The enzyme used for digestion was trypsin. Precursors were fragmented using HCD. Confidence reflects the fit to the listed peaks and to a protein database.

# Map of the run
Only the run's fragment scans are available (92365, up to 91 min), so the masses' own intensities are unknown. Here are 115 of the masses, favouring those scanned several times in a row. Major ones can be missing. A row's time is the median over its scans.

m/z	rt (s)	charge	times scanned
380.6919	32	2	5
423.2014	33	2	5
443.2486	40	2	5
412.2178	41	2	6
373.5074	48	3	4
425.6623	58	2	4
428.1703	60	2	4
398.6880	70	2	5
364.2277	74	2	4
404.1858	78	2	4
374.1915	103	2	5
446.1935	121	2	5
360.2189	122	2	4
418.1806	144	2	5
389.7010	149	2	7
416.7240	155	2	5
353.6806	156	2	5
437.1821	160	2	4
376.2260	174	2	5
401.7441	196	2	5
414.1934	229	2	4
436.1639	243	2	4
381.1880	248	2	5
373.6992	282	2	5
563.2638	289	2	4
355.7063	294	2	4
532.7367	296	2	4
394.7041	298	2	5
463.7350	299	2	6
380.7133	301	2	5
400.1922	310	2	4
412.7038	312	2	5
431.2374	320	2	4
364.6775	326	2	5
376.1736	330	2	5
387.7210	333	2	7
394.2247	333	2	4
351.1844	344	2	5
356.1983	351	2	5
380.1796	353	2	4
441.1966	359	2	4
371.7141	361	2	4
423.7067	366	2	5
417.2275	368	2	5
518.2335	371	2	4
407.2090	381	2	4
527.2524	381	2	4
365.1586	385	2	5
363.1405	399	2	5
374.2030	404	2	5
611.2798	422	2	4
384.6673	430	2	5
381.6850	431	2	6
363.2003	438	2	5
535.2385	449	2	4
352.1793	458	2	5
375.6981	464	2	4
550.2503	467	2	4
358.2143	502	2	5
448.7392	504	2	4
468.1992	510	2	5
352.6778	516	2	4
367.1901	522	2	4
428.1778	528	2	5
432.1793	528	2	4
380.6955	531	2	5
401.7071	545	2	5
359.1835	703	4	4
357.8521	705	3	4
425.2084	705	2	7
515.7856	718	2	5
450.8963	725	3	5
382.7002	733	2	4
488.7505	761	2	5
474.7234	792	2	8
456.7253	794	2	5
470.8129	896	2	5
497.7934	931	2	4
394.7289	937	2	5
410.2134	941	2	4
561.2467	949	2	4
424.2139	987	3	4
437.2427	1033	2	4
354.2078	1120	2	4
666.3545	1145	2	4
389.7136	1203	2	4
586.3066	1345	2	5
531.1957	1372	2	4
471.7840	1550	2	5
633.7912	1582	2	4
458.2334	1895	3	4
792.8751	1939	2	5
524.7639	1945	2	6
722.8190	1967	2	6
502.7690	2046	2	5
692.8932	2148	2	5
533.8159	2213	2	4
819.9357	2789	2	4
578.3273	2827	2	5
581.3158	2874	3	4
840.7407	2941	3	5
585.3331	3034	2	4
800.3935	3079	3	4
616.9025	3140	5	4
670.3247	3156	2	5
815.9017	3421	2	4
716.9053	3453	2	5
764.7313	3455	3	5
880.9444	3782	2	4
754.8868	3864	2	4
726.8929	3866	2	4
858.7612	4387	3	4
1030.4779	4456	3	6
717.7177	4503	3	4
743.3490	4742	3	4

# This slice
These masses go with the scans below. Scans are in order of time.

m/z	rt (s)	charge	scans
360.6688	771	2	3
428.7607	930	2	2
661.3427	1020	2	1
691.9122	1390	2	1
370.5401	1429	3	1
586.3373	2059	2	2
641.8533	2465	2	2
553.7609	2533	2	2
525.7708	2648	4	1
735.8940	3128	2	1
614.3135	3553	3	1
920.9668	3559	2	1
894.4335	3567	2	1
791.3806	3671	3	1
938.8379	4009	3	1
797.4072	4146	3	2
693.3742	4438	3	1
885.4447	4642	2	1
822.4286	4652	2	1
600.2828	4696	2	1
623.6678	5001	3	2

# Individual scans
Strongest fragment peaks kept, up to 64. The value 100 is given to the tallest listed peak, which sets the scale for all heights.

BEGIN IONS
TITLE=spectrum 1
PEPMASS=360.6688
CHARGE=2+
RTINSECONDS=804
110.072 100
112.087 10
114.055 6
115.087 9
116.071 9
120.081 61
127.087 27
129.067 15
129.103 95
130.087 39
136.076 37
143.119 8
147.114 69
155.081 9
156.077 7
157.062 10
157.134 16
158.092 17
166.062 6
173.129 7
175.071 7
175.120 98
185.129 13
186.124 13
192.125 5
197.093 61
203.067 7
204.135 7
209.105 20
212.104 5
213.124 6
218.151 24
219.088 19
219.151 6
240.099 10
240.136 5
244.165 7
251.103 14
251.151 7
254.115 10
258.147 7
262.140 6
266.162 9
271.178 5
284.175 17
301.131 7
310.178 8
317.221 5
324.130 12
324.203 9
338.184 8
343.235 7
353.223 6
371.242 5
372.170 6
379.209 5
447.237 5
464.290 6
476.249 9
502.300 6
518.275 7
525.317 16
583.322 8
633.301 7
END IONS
Ranking: unknown

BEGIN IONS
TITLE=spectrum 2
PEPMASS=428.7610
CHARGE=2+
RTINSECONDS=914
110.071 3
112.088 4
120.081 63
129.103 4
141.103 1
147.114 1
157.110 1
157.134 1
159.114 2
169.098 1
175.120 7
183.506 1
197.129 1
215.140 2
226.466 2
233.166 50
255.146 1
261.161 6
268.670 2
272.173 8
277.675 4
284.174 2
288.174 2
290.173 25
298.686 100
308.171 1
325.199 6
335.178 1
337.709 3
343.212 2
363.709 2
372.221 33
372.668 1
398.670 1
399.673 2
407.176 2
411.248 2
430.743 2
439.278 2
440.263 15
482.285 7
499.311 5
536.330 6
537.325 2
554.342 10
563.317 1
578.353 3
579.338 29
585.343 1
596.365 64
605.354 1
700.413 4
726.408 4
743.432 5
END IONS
Ranking:
1. LFPARPR [98%]
Peak assignments: y1 (175.120), y2 (272.173), y4 (499.311), y5 (596.365), y5^2 (298.686), y6 (743.432), y6^2 (372.221), b2 (261.161), y1-H2O (157.110), y2-NH3 (255.146), y3-NH3 (411.248), y4-NH3 (482.285), y5-NH3 (579.338), y5-NH3^2 (290.173), y6-NH3 (726.408), y6-NH3^2 (363.709), b5-H2O^2 (284.174), a2 (233.166), PA-CO internal (141.103), PA internal (169.098), PAR internal (325.199), Imm-R-NH3 (112.088), Imm-F (120.081)

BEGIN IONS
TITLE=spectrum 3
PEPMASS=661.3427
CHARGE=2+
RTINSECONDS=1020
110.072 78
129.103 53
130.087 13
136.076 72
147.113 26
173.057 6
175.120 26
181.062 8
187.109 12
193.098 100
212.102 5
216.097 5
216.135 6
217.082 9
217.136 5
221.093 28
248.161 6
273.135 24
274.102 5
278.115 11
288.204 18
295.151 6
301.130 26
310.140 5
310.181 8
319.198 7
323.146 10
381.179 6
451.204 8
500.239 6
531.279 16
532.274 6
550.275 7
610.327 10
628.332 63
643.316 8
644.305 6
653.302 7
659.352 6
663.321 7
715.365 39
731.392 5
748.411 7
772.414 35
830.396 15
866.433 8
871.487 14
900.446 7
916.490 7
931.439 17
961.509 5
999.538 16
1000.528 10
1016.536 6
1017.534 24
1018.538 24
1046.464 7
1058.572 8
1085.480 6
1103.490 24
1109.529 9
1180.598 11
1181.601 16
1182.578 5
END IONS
Ranking:
1. GAGHQVPQFQPR [65%]
Peak assignments: y1 (175.120), y6 (772.414), y7 (871.487), y8 (999.538), b4 (323.146), b5 (451.204), b6 (550.275), a4 (295.151), Imm-H (110.072)

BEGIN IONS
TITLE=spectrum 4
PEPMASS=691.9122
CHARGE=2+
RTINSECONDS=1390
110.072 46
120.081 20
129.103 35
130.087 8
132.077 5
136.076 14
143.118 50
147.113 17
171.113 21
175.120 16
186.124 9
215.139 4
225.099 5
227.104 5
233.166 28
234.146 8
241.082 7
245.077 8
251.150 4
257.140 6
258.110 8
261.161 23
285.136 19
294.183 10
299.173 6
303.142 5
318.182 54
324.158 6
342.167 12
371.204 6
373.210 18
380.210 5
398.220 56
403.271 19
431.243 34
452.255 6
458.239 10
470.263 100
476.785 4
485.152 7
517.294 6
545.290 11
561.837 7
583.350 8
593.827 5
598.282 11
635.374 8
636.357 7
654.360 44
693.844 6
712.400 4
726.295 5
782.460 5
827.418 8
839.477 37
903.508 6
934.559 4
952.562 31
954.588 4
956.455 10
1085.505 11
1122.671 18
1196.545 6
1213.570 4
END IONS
Ranking:
1. IFGIIGKPVSHSK [99%]
Peak assignments: y1 (147.113), y2 (234.146), y3 (371.204), y4 (458.239), y6 (654.360), y7 (782.460), y8 (839.477), y9 (952.562), y9^2 (476.785), y11 (1122.671), y11^2 (561.837), y12^2 (635.374), b2 (261.161), b3 (318.182), y1-H2O (129.103), y1-NH3 (130.087), y9-H2O (934.559), a2 (233.166), Imm-H (110.072), Imm-F (120.081)
Probably co-isolated: AVQEEDELPPEK [z=2] - b2 (171.113), b3 (299.173), y3 (373.210), y4 (470.263), y5 (583.350), y7 (827.418), y8 (956.455), y9 (1085.505), y10 (1213.570)

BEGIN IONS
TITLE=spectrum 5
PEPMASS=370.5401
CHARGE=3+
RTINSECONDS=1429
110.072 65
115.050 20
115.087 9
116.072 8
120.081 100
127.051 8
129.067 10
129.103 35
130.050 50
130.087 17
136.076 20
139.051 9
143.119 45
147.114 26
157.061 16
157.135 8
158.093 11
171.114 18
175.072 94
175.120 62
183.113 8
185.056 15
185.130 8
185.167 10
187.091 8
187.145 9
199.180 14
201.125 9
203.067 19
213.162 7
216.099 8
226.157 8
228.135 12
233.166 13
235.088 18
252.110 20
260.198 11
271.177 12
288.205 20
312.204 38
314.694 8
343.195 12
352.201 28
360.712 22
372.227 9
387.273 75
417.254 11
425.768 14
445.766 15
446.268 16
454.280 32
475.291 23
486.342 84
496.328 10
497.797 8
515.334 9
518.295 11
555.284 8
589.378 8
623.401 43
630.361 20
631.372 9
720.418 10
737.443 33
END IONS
Ranking:
1. DSGLNHVVIR [99%]
Peak assignments: y1 (175.120), y2 (288.205), y3 (387.273), y4 (486.342), y5 (623.401), y5^2 (312.204), y6 (737.443), y7^2 (425.768), y8^2 (454.280), y9^2 (497.797), b2 (203.067), y1-NH3 (158.093), y2-NH3 (271.177), y6-NH3 (720.418), y6-NH3^2 (360.712), y7-NH3^2 (417.254), y8-NH3^2 (445.766), b2-H2O (185.056), a2 (175.072), GL-CO internal (143.119), GL internal (171.114), VI-CO internal (185.167), VI internal (213.162), LN internal (228.135), NH internal (252.110), Imm-H (110.072), y8-NH3^2 M+1 (446.268)

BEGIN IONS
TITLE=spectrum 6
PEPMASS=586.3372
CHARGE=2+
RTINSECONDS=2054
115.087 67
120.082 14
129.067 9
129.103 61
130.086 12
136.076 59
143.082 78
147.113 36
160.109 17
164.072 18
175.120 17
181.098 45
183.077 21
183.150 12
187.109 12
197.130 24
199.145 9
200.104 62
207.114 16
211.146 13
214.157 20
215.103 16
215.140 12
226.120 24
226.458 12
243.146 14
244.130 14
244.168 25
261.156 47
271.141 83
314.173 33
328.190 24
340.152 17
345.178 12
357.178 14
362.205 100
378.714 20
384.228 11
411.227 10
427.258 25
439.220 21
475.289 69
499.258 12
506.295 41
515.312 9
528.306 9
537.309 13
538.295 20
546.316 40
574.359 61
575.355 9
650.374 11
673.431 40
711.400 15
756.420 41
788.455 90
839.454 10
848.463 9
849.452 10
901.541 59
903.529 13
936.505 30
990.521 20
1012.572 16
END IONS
Ranking:
1. AAQLDVVLTNK [50%]
2. AAQLDVVITNK [50%]
Mass alone cannot separate the I and L versions.
Peak assignments for the first candidate: y1 (147.113), y2 (261.156), y3 (362.205), y4 (475.289), y5 (574.359), y6 (673.431), y7 (788.455), y8 (901.541), b2 (143.082), b3 (271.141), b4 (384.228), b5 (499.258), y1-H2O (129.103), y1-NH3 (130.086), y2-NH3 (244.130), y3-NH3 (345.178), y9-NH3 (1012.572), y9-H2O^2 (506.295), a2 (115.087), a3 (243.146), DV-CO internal (187.109), LT-H2O internal (197.130), VV internal (199.145), AQ internal (200.104), DV internal (215.103), LT internal (215.140), DVV internal (314.173), LDV internal (328.190), QLD internal (357.178), LDVV internal (427.258)

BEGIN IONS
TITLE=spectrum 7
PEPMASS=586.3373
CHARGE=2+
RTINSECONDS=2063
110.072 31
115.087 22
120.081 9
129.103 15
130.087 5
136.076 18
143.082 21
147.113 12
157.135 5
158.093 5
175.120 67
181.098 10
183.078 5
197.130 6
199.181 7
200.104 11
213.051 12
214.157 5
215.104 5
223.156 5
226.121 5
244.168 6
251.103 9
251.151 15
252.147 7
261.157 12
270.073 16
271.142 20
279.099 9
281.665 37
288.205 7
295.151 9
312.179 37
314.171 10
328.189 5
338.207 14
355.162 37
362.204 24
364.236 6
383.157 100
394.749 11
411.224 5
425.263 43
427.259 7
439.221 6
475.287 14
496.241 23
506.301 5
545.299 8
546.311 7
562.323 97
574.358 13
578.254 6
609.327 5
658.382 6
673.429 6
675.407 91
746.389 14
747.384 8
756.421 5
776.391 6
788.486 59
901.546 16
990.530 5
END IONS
Ranking:
1. AAQLDVVLTNK [50%]
2. AAQLDVVITNK [50%]
Mass alone cannot separate the I and L versions.
Peak assignments for the first candidate: y1 (147.113), y2 (261.157), y3 (362.204), y4 (475.287), y5 (574.358), y6 (673.429), y8 (901.546), b2 (143.082), b3 (271.142), y1-H2O (129.103), y1-NH3 (130.087), y9-H2O^2 (506.301), a2 (115.087)

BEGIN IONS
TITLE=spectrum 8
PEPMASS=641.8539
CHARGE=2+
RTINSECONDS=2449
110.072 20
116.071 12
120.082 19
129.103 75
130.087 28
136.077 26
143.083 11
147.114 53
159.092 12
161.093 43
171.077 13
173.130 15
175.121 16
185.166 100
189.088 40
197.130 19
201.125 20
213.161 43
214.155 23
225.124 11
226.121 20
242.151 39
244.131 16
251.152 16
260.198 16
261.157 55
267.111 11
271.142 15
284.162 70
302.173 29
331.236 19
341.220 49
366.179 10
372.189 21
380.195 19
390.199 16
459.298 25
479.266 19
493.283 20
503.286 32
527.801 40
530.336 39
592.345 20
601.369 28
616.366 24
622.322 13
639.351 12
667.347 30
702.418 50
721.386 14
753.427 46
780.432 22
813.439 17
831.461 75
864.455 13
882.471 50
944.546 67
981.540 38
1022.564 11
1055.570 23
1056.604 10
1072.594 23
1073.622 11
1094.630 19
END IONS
Ranking:
1. TSLVEHLLENK [99%]
Peak assignments: y1 (147.114), y2 (261.157), y3 (390.199), y4 (503.286), y5 (616.366), y6 (753.427), y7 (882.471), y8 (981.540), y9 (1094.630), b2 (189.088), b3 (302.173), b6 (667.347), b7 (780.432), b9 (1022.564), y1-H2O (129.103), y1-NH3 (130.087), y2-NH3 (244.131), y3-H2O (372.189), y7-H2O (864.455), b2-H2O (171.077), b3-H2O (284.162), a2 (161.093), a6 (639.351), VEH internal (366.179), EHL internal (380.195), LVEH internal (479.266), EHLL internal (493.283), Imm-H (110.072)

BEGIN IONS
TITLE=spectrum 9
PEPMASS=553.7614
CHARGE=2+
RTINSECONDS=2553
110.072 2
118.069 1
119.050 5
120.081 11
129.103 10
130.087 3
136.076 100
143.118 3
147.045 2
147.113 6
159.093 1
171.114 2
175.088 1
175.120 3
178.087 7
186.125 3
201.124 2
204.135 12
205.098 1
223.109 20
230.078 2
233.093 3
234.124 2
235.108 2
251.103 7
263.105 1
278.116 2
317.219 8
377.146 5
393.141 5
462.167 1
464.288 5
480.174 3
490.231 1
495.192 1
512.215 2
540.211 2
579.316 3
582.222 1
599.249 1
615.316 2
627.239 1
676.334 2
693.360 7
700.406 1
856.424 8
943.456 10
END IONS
Ranking:
1. YSYNDFLGK [99%]
Peak assignments: y1 (147.113), y2 (204.135), y3 (317.219), y4 (464.288), y5 (579.316), y6 (693.360), y7 (856.424), y8 (943.456), b2 (251.103), y1-H2O (129.103), y1-NH3 (130.087), y2-H2O (186.125), y6-NH3 (676.334), b2-H2O (233.093), a2 (223.109), LG-CO internal (143.118), LG internal (171.114), ND internal (230.078), DF-CO internal (235.108), DF internal (263.105), YN internal (278.116), NDF internal (377.146), YND internal (393.141), SYND internal (480.174), NDFL internal (490.231), YNDF internal (540.211), Imm-F (120.081), Imm-Y (136.076)

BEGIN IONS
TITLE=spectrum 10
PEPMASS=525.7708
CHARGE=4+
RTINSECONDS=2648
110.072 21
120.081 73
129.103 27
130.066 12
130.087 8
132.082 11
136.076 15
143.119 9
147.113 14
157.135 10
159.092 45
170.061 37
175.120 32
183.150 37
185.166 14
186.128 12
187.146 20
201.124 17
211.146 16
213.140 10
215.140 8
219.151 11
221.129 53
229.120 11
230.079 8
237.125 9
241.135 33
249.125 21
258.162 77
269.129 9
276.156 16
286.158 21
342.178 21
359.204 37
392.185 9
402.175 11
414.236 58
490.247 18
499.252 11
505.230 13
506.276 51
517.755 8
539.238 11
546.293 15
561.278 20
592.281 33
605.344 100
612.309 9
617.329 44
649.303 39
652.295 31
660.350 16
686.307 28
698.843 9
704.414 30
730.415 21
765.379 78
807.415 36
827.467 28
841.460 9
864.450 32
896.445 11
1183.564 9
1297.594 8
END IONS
Ranking:
1. TYHHFPLTADNVVVFPSR [99%]
Peak assignments: y1 (175.120), y3 (359.204), y4 (506.276), y5 (605.344), y6 (704.414), b3 (402.175), b4 (539.238), b5 (686.307), b6^2 (392.185), b7 (896.445), b8^2 (499.252), b10 (1183.564), b10^2 (592.281), b11 (1297.594), b11^2 (649.303), b12^2 (698.843), y3-NH3 (342.178), b8-H2O^2 (490.247), a2 (237.125), Imm-H (110.072), Imm-F (120.081), Imm-Y (136.076)

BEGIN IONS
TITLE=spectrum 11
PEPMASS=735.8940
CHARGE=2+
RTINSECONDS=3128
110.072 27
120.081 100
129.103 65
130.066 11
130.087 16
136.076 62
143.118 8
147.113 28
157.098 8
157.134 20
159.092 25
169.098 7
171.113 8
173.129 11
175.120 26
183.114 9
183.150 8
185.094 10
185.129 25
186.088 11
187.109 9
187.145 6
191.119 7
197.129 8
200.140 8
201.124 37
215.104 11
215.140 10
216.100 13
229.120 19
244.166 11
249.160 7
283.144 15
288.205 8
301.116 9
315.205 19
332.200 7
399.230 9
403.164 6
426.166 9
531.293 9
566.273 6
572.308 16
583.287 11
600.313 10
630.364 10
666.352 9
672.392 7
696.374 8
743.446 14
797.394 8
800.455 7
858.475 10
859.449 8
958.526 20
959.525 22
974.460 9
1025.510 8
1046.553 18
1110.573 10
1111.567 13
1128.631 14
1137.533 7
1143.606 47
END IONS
Ranking:
1. VDIPSTDLVEQVR [99%]
Peak assignments: y1 (175.120), y4 (531.293), y5 (630.364), y6 (743.446), y7 (858.475), y8 (959.525), y9 (1046.553), y10 (1143.606), y10^2 (572.308), b2 (215.104), a2 (187.109)
Probably co-isolated: ANDFDLMYEQVK [z=2] - y1 (147.113), b2 (186.088), b3 (301.116), y5 (666.352), y6 (797.394), y8 (1025.510)

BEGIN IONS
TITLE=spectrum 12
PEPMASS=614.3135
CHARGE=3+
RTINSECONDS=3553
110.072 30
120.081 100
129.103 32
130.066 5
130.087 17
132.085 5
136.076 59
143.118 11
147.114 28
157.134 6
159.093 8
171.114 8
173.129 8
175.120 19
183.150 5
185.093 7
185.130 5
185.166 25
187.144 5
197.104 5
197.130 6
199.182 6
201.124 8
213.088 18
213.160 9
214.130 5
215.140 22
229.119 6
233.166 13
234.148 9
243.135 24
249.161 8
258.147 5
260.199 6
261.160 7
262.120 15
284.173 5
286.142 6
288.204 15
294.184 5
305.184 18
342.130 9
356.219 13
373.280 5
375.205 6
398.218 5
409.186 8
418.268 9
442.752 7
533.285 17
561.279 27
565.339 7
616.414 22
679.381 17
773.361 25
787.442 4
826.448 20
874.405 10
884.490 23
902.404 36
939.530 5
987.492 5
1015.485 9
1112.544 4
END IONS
Ranking:
1. GRPSYPDELFNFIASK [99%]
Peak assignments: y1 (147.114), y2 (234.148), y3 (305.184), y4 (418.268), y5 (565.339), y6 (679.381), y7 (826.448), y8 (939.530), b2 (214.130), b4 (398.218), b5 (561.279), b7 (773.361), b8 (902.404), b9 (1015.485), y1-H2O (129.103), y1-NH3 (130.087), y4-NH3^2 (201.124), b2-NH3 (197.104), a5 (533.285), a8 (874.405), a9 (987.492), IA-CO internal (157.134), PS internal (185.093), IA internal (185.130), PD internal (213.088), EL-CO internal (215.140), LF-CO internal (233.166), EL internal (243.135), LF internal (261.160), FN internal (262.120), PDE internal (342.130), LFN internal (375.205), FNF internal (409.186), Imm-F (120.081), Imm-Y (136.076)

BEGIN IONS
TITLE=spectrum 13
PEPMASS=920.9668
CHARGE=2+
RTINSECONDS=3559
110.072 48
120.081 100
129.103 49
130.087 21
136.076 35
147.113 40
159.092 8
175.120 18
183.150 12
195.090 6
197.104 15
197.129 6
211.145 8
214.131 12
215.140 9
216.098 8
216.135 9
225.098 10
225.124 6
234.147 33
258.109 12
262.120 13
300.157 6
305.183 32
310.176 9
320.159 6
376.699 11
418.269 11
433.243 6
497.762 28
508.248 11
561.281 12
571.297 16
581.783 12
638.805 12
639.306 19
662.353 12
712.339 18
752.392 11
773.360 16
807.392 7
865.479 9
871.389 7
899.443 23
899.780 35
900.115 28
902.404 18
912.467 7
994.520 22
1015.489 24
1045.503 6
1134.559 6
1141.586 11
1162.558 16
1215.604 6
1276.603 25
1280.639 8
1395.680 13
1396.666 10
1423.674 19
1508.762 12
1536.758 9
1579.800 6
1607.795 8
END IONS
Same neutral mass as scan 12, at another charge and at about the same time. Shared peaks include that scan's b5, b7, b8, b9, y1, y2, y3 and y4.
Ranking:
1. GRPSYPDELFNFIASK [99%]
Peak assignments: y1 (147.113), y2 (234.147), y3 (305.183), y4 (418.269), b2 (214.131), b5 (561.281), b7 (773.360), b8 (902.404), b9 (1015.489), b9^2 (508.248), b10 (1162.558), b10^2 (581.783), b11 (1276.603), b11^2 (638.805), b12 (1423.674), b12^2 (712.339), b13 (1536.758), b14 (1607.795), y1-H2O (129.103), y1-NH3 (130.087), y2-H2O (216.135), y6-NH3 (662.353), b2-NH3 (197.104), a10 (1134.559), a12 (1395.680), a13 (1508.762), a14 (1579.800), FN internal (262.120), Imm-F (120.081), Imm-Y (136.076), b11^2 M+1 (639.306)

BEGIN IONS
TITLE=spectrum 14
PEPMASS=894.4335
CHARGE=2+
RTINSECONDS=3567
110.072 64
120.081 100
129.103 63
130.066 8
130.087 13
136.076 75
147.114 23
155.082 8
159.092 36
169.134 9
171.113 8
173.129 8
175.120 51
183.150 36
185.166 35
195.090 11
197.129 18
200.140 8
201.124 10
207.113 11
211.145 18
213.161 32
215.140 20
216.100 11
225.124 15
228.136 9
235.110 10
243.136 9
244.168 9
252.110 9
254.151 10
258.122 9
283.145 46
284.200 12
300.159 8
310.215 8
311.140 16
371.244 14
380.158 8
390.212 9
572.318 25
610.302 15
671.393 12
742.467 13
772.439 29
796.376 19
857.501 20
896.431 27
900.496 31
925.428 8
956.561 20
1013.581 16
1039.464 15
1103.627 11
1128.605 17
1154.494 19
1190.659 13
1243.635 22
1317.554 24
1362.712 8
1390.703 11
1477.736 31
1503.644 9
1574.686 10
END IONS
Ranking:
1. FYSFDDLQTVSNPVR [99%]
Peak assignments: y1 (175.120), y3 (371.244), y5 (572.318), y6 (671.393), y7 (772.439), y8 (900.496), y9 (1013.581), y10 (1128.605), y11 (1243.635), y12 (1390.703), y13 (1477.736), b2 (311.140), b3-H2O (380.158), a2 (283.145), Imm-F (120.081), Imm-Y (136.076)

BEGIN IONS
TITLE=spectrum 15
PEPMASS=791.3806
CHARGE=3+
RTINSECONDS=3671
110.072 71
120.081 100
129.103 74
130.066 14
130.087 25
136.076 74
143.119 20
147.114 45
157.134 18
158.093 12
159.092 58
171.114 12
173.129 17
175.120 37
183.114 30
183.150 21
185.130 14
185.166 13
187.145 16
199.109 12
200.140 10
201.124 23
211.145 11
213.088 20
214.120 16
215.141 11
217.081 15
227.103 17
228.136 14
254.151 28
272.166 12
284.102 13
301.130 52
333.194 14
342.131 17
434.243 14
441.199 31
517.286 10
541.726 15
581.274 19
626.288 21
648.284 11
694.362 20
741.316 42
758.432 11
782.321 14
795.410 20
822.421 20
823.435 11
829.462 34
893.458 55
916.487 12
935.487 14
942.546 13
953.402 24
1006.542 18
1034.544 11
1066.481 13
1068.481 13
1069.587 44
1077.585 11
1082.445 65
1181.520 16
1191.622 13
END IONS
Ranking:
1. YHPEVDPDEVNALAQLM(ox)TWK [99%]
Peak assignments: y1 (147.114), y2 (333.194), y3 (434.243), y4 (581.274), y5 (694.362), y6 (822.421), y7 (893.458), y8 (1006.542), y9 (1077.585), y10 (1191.622), b2 (301.130), b5 (626.288), b6 (741.316), b8 (953.402), b9 (1082.445), b9^2 (541.726), b10 (1181.520), b11^2 (648.284), y1-H2O (129.103), y1-NH3 (130.087), y7-CH4SO (829.462), y8-CH4SO (942.546), AL-CO internal (157.134), AL internal (185.130), PE-CO internal (199.109), DP internal (213.088), VN internal (214.120), PE internal (227.103), PDE internal (342.131), PEVD internal (441.199), Imm-H (110.072), Imm-Y (136.076), Imm-W (159.092)

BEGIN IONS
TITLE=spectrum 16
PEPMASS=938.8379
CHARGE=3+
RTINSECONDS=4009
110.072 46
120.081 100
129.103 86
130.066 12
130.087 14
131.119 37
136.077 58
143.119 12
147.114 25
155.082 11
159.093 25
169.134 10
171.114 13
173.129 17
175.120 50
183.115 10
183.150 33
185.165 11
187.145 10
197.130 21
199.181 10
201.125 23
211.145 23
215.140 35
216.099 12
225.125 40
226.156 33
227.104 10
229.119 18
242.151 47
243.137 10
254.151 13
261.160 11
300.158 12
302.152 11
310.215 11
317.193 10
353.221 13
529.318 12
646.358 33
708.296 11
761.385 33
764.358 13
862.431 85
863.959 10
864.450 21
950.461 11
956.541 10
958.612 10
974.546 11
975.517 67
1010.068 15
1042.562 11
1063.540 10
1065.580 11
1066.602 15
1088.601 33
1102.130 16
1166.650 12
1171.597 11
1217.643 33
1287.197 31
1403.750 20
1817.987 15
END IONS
Ranking:
1. LQGGTVESPKPGFISVEILTDTVEAAR [90%]
Peak assignments: y1 (175.120), y3 (317.193), y6 (646.358), y7 (761.385), y8 (862.431), y9 (975.517), y10 (1088.601), y11 (1217.643), y13 (1403.750), y17 (1817.987), y20^2 (1065.580), y25^2 (1287.197), b2 (242.151), b17^2 (863.959), b2-NH3 (225.125), PG internal (155.082), TV-CO internal (173.129), TV-H2O internal (183.115), LT-CO internal (187.145), LT-H2O internal (197.130), TV internal (201.125), LT internal (215.140), GGT internal (216.099), PK internal (226.156), VE internal (229.119), EI internal (243.137), FI internal (261.160), VEA internal (300.158), PGF internal (302.152), Imm-F (120.081)

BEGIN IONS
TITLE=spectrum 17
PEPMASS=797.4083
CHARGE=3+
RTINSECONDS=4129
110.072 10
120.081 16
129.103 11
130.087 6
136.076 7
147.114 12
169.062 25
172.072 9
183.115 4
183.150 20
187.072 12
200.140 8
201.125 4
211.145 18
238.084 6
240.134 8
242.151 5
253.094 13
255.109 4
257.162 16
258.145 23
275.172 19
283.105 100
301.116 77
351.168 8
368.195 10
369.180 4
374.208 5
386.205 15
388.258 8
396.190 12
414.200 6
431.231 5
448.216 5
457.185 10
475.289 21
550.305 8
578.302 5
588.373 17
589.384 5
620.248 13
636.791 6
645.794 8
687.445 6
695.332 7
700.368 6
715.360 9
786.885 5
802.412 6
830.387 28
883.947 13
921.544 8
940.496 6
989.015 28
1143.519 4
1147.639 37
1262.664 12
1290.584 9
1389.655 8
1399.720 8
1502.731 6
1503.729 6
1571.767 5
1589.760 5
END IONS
Ranking:
1. EGNLPLYGFHDPESFVLSIQK [99%]
Peak assignments: y1 (147.114), y2 (275.172), y3 (388.258), y4 (475.289), y5 (588.373), y6 (687.445), y8 (921.544), y10 (1147.639), y11 (1262.664), y12 (1399.720), y12^2 (700.368), y14^2 (802.412), y15^2 (883.947), y16^2 (940.496), y17^2 (989.015), b2 (187.072), b3 (301.116), b4 (414.200), y1-H2O (129.103), y1-NH3 (130.087), y2-H2O (257.162), y2-NH3 (258.145), b2-H2O (169.062), b3-H2O (283.105), b4-H2O (396.190), a4 (386.205), GN internal (172.072), LS-H2O internal (183.115), LP-CO internal (183.150), LS internal (201.125), LP internal (211.145), IQ internal (242.151), HD internal (253.094), PLY internal (374.208), PLYG internal (431.231), GFHD internal (457.185), PLYGF internal (578.302), PLYGFH internal (715.360), Imm-H (110.072), Imm-F (120.081), Imm-Y (136.076)

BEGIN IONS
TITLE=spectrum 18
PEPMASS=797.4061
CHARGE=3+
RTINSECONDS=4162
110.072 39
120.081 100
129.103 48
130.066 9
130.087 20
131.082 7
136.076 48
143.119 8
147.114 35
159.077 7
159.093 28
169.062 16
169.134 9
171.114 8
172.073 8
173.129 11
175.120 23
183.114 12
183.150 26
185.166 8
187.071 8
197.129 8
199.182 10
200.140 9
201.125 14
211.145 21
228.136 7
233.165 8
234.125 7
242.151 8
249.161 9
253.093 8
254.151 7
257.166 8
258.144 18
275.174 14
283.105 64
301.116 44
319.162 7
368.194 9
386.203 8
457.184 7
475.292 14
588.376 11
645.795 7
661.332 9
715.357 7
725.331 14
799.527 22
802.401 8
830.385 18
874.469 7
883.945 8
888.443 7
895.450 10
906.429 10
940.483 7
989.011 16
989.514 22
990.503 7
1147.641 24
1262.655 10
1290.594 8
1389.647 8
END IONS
The same precursor as scan 17. The peaks in common include that scan's y4, y5, y10, y11, y14^2, y15^2, y16^2 and y17^2.
Ranking:
1. EGNLPLYGFHDPESFVLSIQK [99%]
Peak assignments: y1 (147.114), y2 (275.174), y4 (475.292), y5 (588.376), y10 (1147.641), y11 (1262.655), y14^2 (802.401), y15^2 (883.945), y16^2 (940.483), y17^2 (989.011), b2 (187.071), b3 (301.116), y1-H2O (129.103), y1-NH3 (130.087), y2-NH3 (258.144), b2-H2O (169.062), b3-H2O (283.105), a2 (159.077), GN internal (172.073), LS-CO internal (173.129), LS-H2O internal (183.114), LP-CO internal (183.150), NL-CO internal (200.140), LS internal (201.125), LP internal (211.145), NL internal (228.136), IQ internal (242.151), HD internal (253.093), GFHD internal (457.184), PLYGFH internal (715.357), Imm-H (110.072), Imm-F (120.081), Imm-Y (136.076), y17^2 M+1 (989.514)

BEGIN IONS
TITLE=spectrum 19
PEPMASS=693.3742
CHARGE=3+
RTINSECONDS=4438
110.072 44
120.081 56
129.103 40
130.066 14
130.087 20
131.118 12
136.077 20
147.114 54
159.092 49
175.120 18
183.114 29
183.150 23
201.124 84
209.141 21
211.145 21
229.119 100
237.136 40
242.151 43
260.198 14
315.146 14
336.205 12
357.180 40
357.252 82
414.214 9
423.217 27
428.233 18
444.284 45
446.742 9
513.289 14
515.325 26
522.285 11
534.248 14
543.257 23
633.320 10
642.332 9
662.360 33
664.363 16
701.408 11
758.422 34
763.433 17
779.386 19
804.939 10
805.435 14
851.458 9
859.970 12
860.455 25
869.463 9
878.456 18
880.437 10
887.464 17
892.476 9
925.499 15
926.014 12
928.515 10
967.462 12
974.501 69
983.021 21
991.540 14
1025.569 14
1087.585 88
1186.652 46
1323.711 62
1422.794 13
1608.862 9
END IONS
Ranking:
1. IDIQWVHVLSEGWASPLK [99%]
Peak assignments: y1 (147.114), y2 (260.198), y3 (357.252), y4 (444.284), y5 (515.325), y6 (701.408), y7 (758.422), y8 (887.464), y9 (974.501), y10 (1087.585), y11 (1186.652), y12 (1323.711), y12^2 (662.360), y13 (1422.794), y14 (1608.862), y14^2 (804.939), y16^2 (925.499), y17^2 (983.021), b2 (229.119), b7 (892.476), b7^2 (446.742), b8 (991.540), y1-H2O (129.103), y1-NH3 (130.087), y8-H2O (869.463), y15-NH3^2 (860.455), a2 (201.124), PL-CO internal (183.150), VH-CO internal (209.141), PL internal (211.145), VH internal (237.136), IQ internal (242.151), QW internal (315.146), VHV internal (336.205), DIQ internal (357.180), QWV internal (414.214), WVH internal (423.217), IQW internal (428.233), WVHV internal (522.285), DIQW internal (543.257), Imm-H (110.072), Imm-W (159.092), y14^2 M+1 (805.435)

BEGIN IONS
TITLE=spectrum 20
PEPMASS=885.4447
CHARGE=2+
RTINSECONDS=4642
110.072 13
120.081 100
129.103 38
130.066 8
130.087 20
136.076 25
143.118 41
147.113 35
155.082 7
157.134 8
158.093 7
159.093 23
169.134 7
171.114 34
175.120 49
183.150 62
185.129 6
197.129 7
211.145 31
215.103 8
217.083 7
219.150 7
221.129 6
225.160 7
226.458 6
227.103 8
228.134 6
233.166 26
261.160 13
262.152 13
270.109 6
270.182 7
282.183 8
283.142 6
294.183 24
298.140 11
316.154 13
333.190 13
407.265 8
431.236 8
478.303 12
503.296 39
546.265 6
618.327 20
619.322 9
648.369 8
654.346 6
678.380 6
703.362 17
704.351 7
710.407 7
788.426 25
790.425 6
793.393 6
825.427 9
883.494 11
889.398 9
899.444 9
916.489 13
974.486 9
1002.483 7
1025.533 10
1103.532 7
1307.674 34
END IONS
Ranking:
1. VDTFPGQSIDFFGALR [85%]
Peak assignments: y1 (175.120), y6 (710.407), y7 (825.427), y9 (1025.533), y12 (1307.674), y12^2 (654.346), b2 (215.103), b3 (316.154), y1-NH3 (158.093), b3-H2O (298.140), PGQ internal (283.142), Imm-F (120.081)

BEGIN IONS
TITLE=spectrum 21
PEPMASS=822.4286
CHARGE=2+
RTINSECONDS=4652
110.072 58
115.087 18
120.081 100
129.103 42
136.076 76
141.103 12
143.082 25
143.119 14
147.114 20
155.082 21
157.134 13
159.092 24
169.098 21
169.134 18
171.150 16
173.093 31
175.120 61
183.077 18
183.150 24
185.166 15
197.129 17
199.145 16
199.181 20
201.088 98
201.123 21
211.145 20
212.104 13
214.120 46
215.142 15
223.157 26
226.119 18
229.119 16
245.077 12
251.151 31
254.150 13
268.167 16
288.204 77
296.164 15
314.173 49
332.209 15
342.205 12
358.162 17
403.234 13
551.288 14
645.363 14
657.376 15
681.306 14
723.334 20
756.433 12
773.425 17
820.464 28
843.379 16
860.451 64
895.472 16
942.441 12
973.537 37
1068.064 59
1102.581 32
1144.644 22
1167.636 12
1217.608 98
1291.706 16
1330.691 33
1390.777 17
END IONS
Ranking:
1. EALIDELSQELDIR [99%]
Peak assignments: y1 (175.120), y2 (288.204), y3 (403.234), y5 (645.363), y6 (773.425), y7 (860.451), y8 (973.537), y9 (1102.581), y10 (1217.608), y11 (1330.691), b2 (201.088), b3 (314.173), b2-H2O (183.077), b3-H2O (296.164), a2 (173.093), LID internal (342.205), IDE internal (358.162)

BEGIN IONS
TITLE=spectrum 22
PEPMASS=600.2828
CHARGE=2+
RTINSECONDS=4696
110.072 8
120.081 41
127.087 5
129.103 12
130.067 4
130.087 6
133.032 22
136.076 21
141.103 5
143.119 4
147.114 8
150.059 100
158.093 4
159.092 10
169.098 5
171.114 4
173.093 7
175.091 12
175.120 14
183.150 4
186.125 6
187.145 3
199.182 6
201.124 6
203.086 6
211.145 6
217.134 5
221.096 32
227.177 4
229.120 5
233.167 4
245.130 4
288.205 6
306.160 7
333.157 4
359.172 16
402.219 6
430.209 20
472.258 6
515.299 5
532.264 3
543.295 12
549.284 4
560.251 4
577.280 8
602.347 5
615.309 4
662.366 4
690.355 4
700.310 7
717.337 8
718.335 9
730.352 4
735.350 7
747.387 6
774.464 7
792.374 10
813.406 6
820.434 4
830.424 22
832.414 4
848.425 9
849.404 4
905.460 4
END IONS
Ranking:
1. LPFNAFGTMAM [99%]
Peak assignments: y1 (150.059), y2 (221.096), b2 (211.145), b4 (472.258), b5 (543.295), b7 (747.387), y2-H2O (203.086), b7-NH3 (730.352), b8-H2O (830.424), a2 (183.150), a5 (515.299), PF-CO internal (217.134), PF internal (245.130), FNA internal (333.157), PFN internal (359.172), PFNA internal (430.209), PFNAF internal (577.280), Imm-F (120.081)

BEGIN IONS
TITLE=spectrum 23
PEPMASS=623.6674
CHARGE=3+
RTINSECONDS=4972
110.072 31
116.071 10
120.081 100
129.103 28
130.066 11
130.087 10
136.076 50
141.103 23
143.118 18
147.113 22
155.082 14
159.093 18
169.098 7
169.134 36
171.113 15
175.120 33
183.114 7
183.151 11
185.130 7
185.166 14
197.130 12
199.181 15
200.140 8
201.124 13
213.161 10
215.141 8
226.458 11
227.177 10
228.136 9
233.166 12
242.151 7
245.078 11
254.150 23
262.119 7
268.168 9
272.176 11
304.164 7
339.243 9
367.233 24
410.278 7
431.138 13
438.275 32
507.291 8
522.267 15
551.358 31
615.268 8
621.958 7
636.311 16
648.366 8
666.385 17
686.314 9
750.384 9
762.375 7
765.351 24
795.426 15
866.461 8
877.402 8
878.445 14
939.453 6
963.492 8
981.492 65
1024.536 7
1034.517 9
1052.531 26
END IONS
Ranking:
1. ILFNLYNLLENPYSR [90%]
Peak assignments: y1 (175.120), y4 (522.267), y5 (636.311), y6 (765.351), y7 (878.445), b2 (227.177), a2 (199.181), Imm-F (120.081), Imm-Y (136.076)

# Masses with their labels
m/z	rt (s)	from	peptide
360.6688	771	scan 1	unassigned
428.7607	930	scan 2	LFPARPR
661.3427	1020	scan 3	GAGHQVPQFQPR (uncertain)
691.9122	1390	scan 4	IFGIIGKPVSHSK
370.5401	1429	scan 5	DSGLNHVVIR
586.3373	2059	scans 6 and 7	AAQLDVVLTNK (I or L uncertain)
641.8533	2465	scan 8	TSLVEHLLENK
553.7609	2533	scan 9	YSYNDFLGK
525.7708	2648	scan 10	TYHHFPLTADNVVVFPSR
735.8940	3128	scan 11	VDIPSTDLVEQVR
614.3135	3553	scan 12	GRPSYPDELFNFIASK
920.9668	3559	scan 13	GRPSYPDELFNFIASK
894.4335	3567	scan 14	FYSFDDLQTVSNPVR
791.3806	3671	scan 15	YHPEVDPDEVNALAQLM(ox)TWK
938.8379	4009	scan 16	LQGGTVESPKPGFISVEILTDTVEAAR
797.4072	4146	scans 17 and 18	EGNLPLYGFHDPESFVLSIQK
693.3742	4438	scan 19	IDIQWVHVLSEGWASPLK
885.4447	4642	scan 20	VDTFPGQSIDFFGALR
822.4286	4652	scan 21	EALIDELSQELDIR
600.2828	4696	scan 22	LPFNAFGTMAM
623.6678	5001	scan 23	ILFNLYNLLENPYSR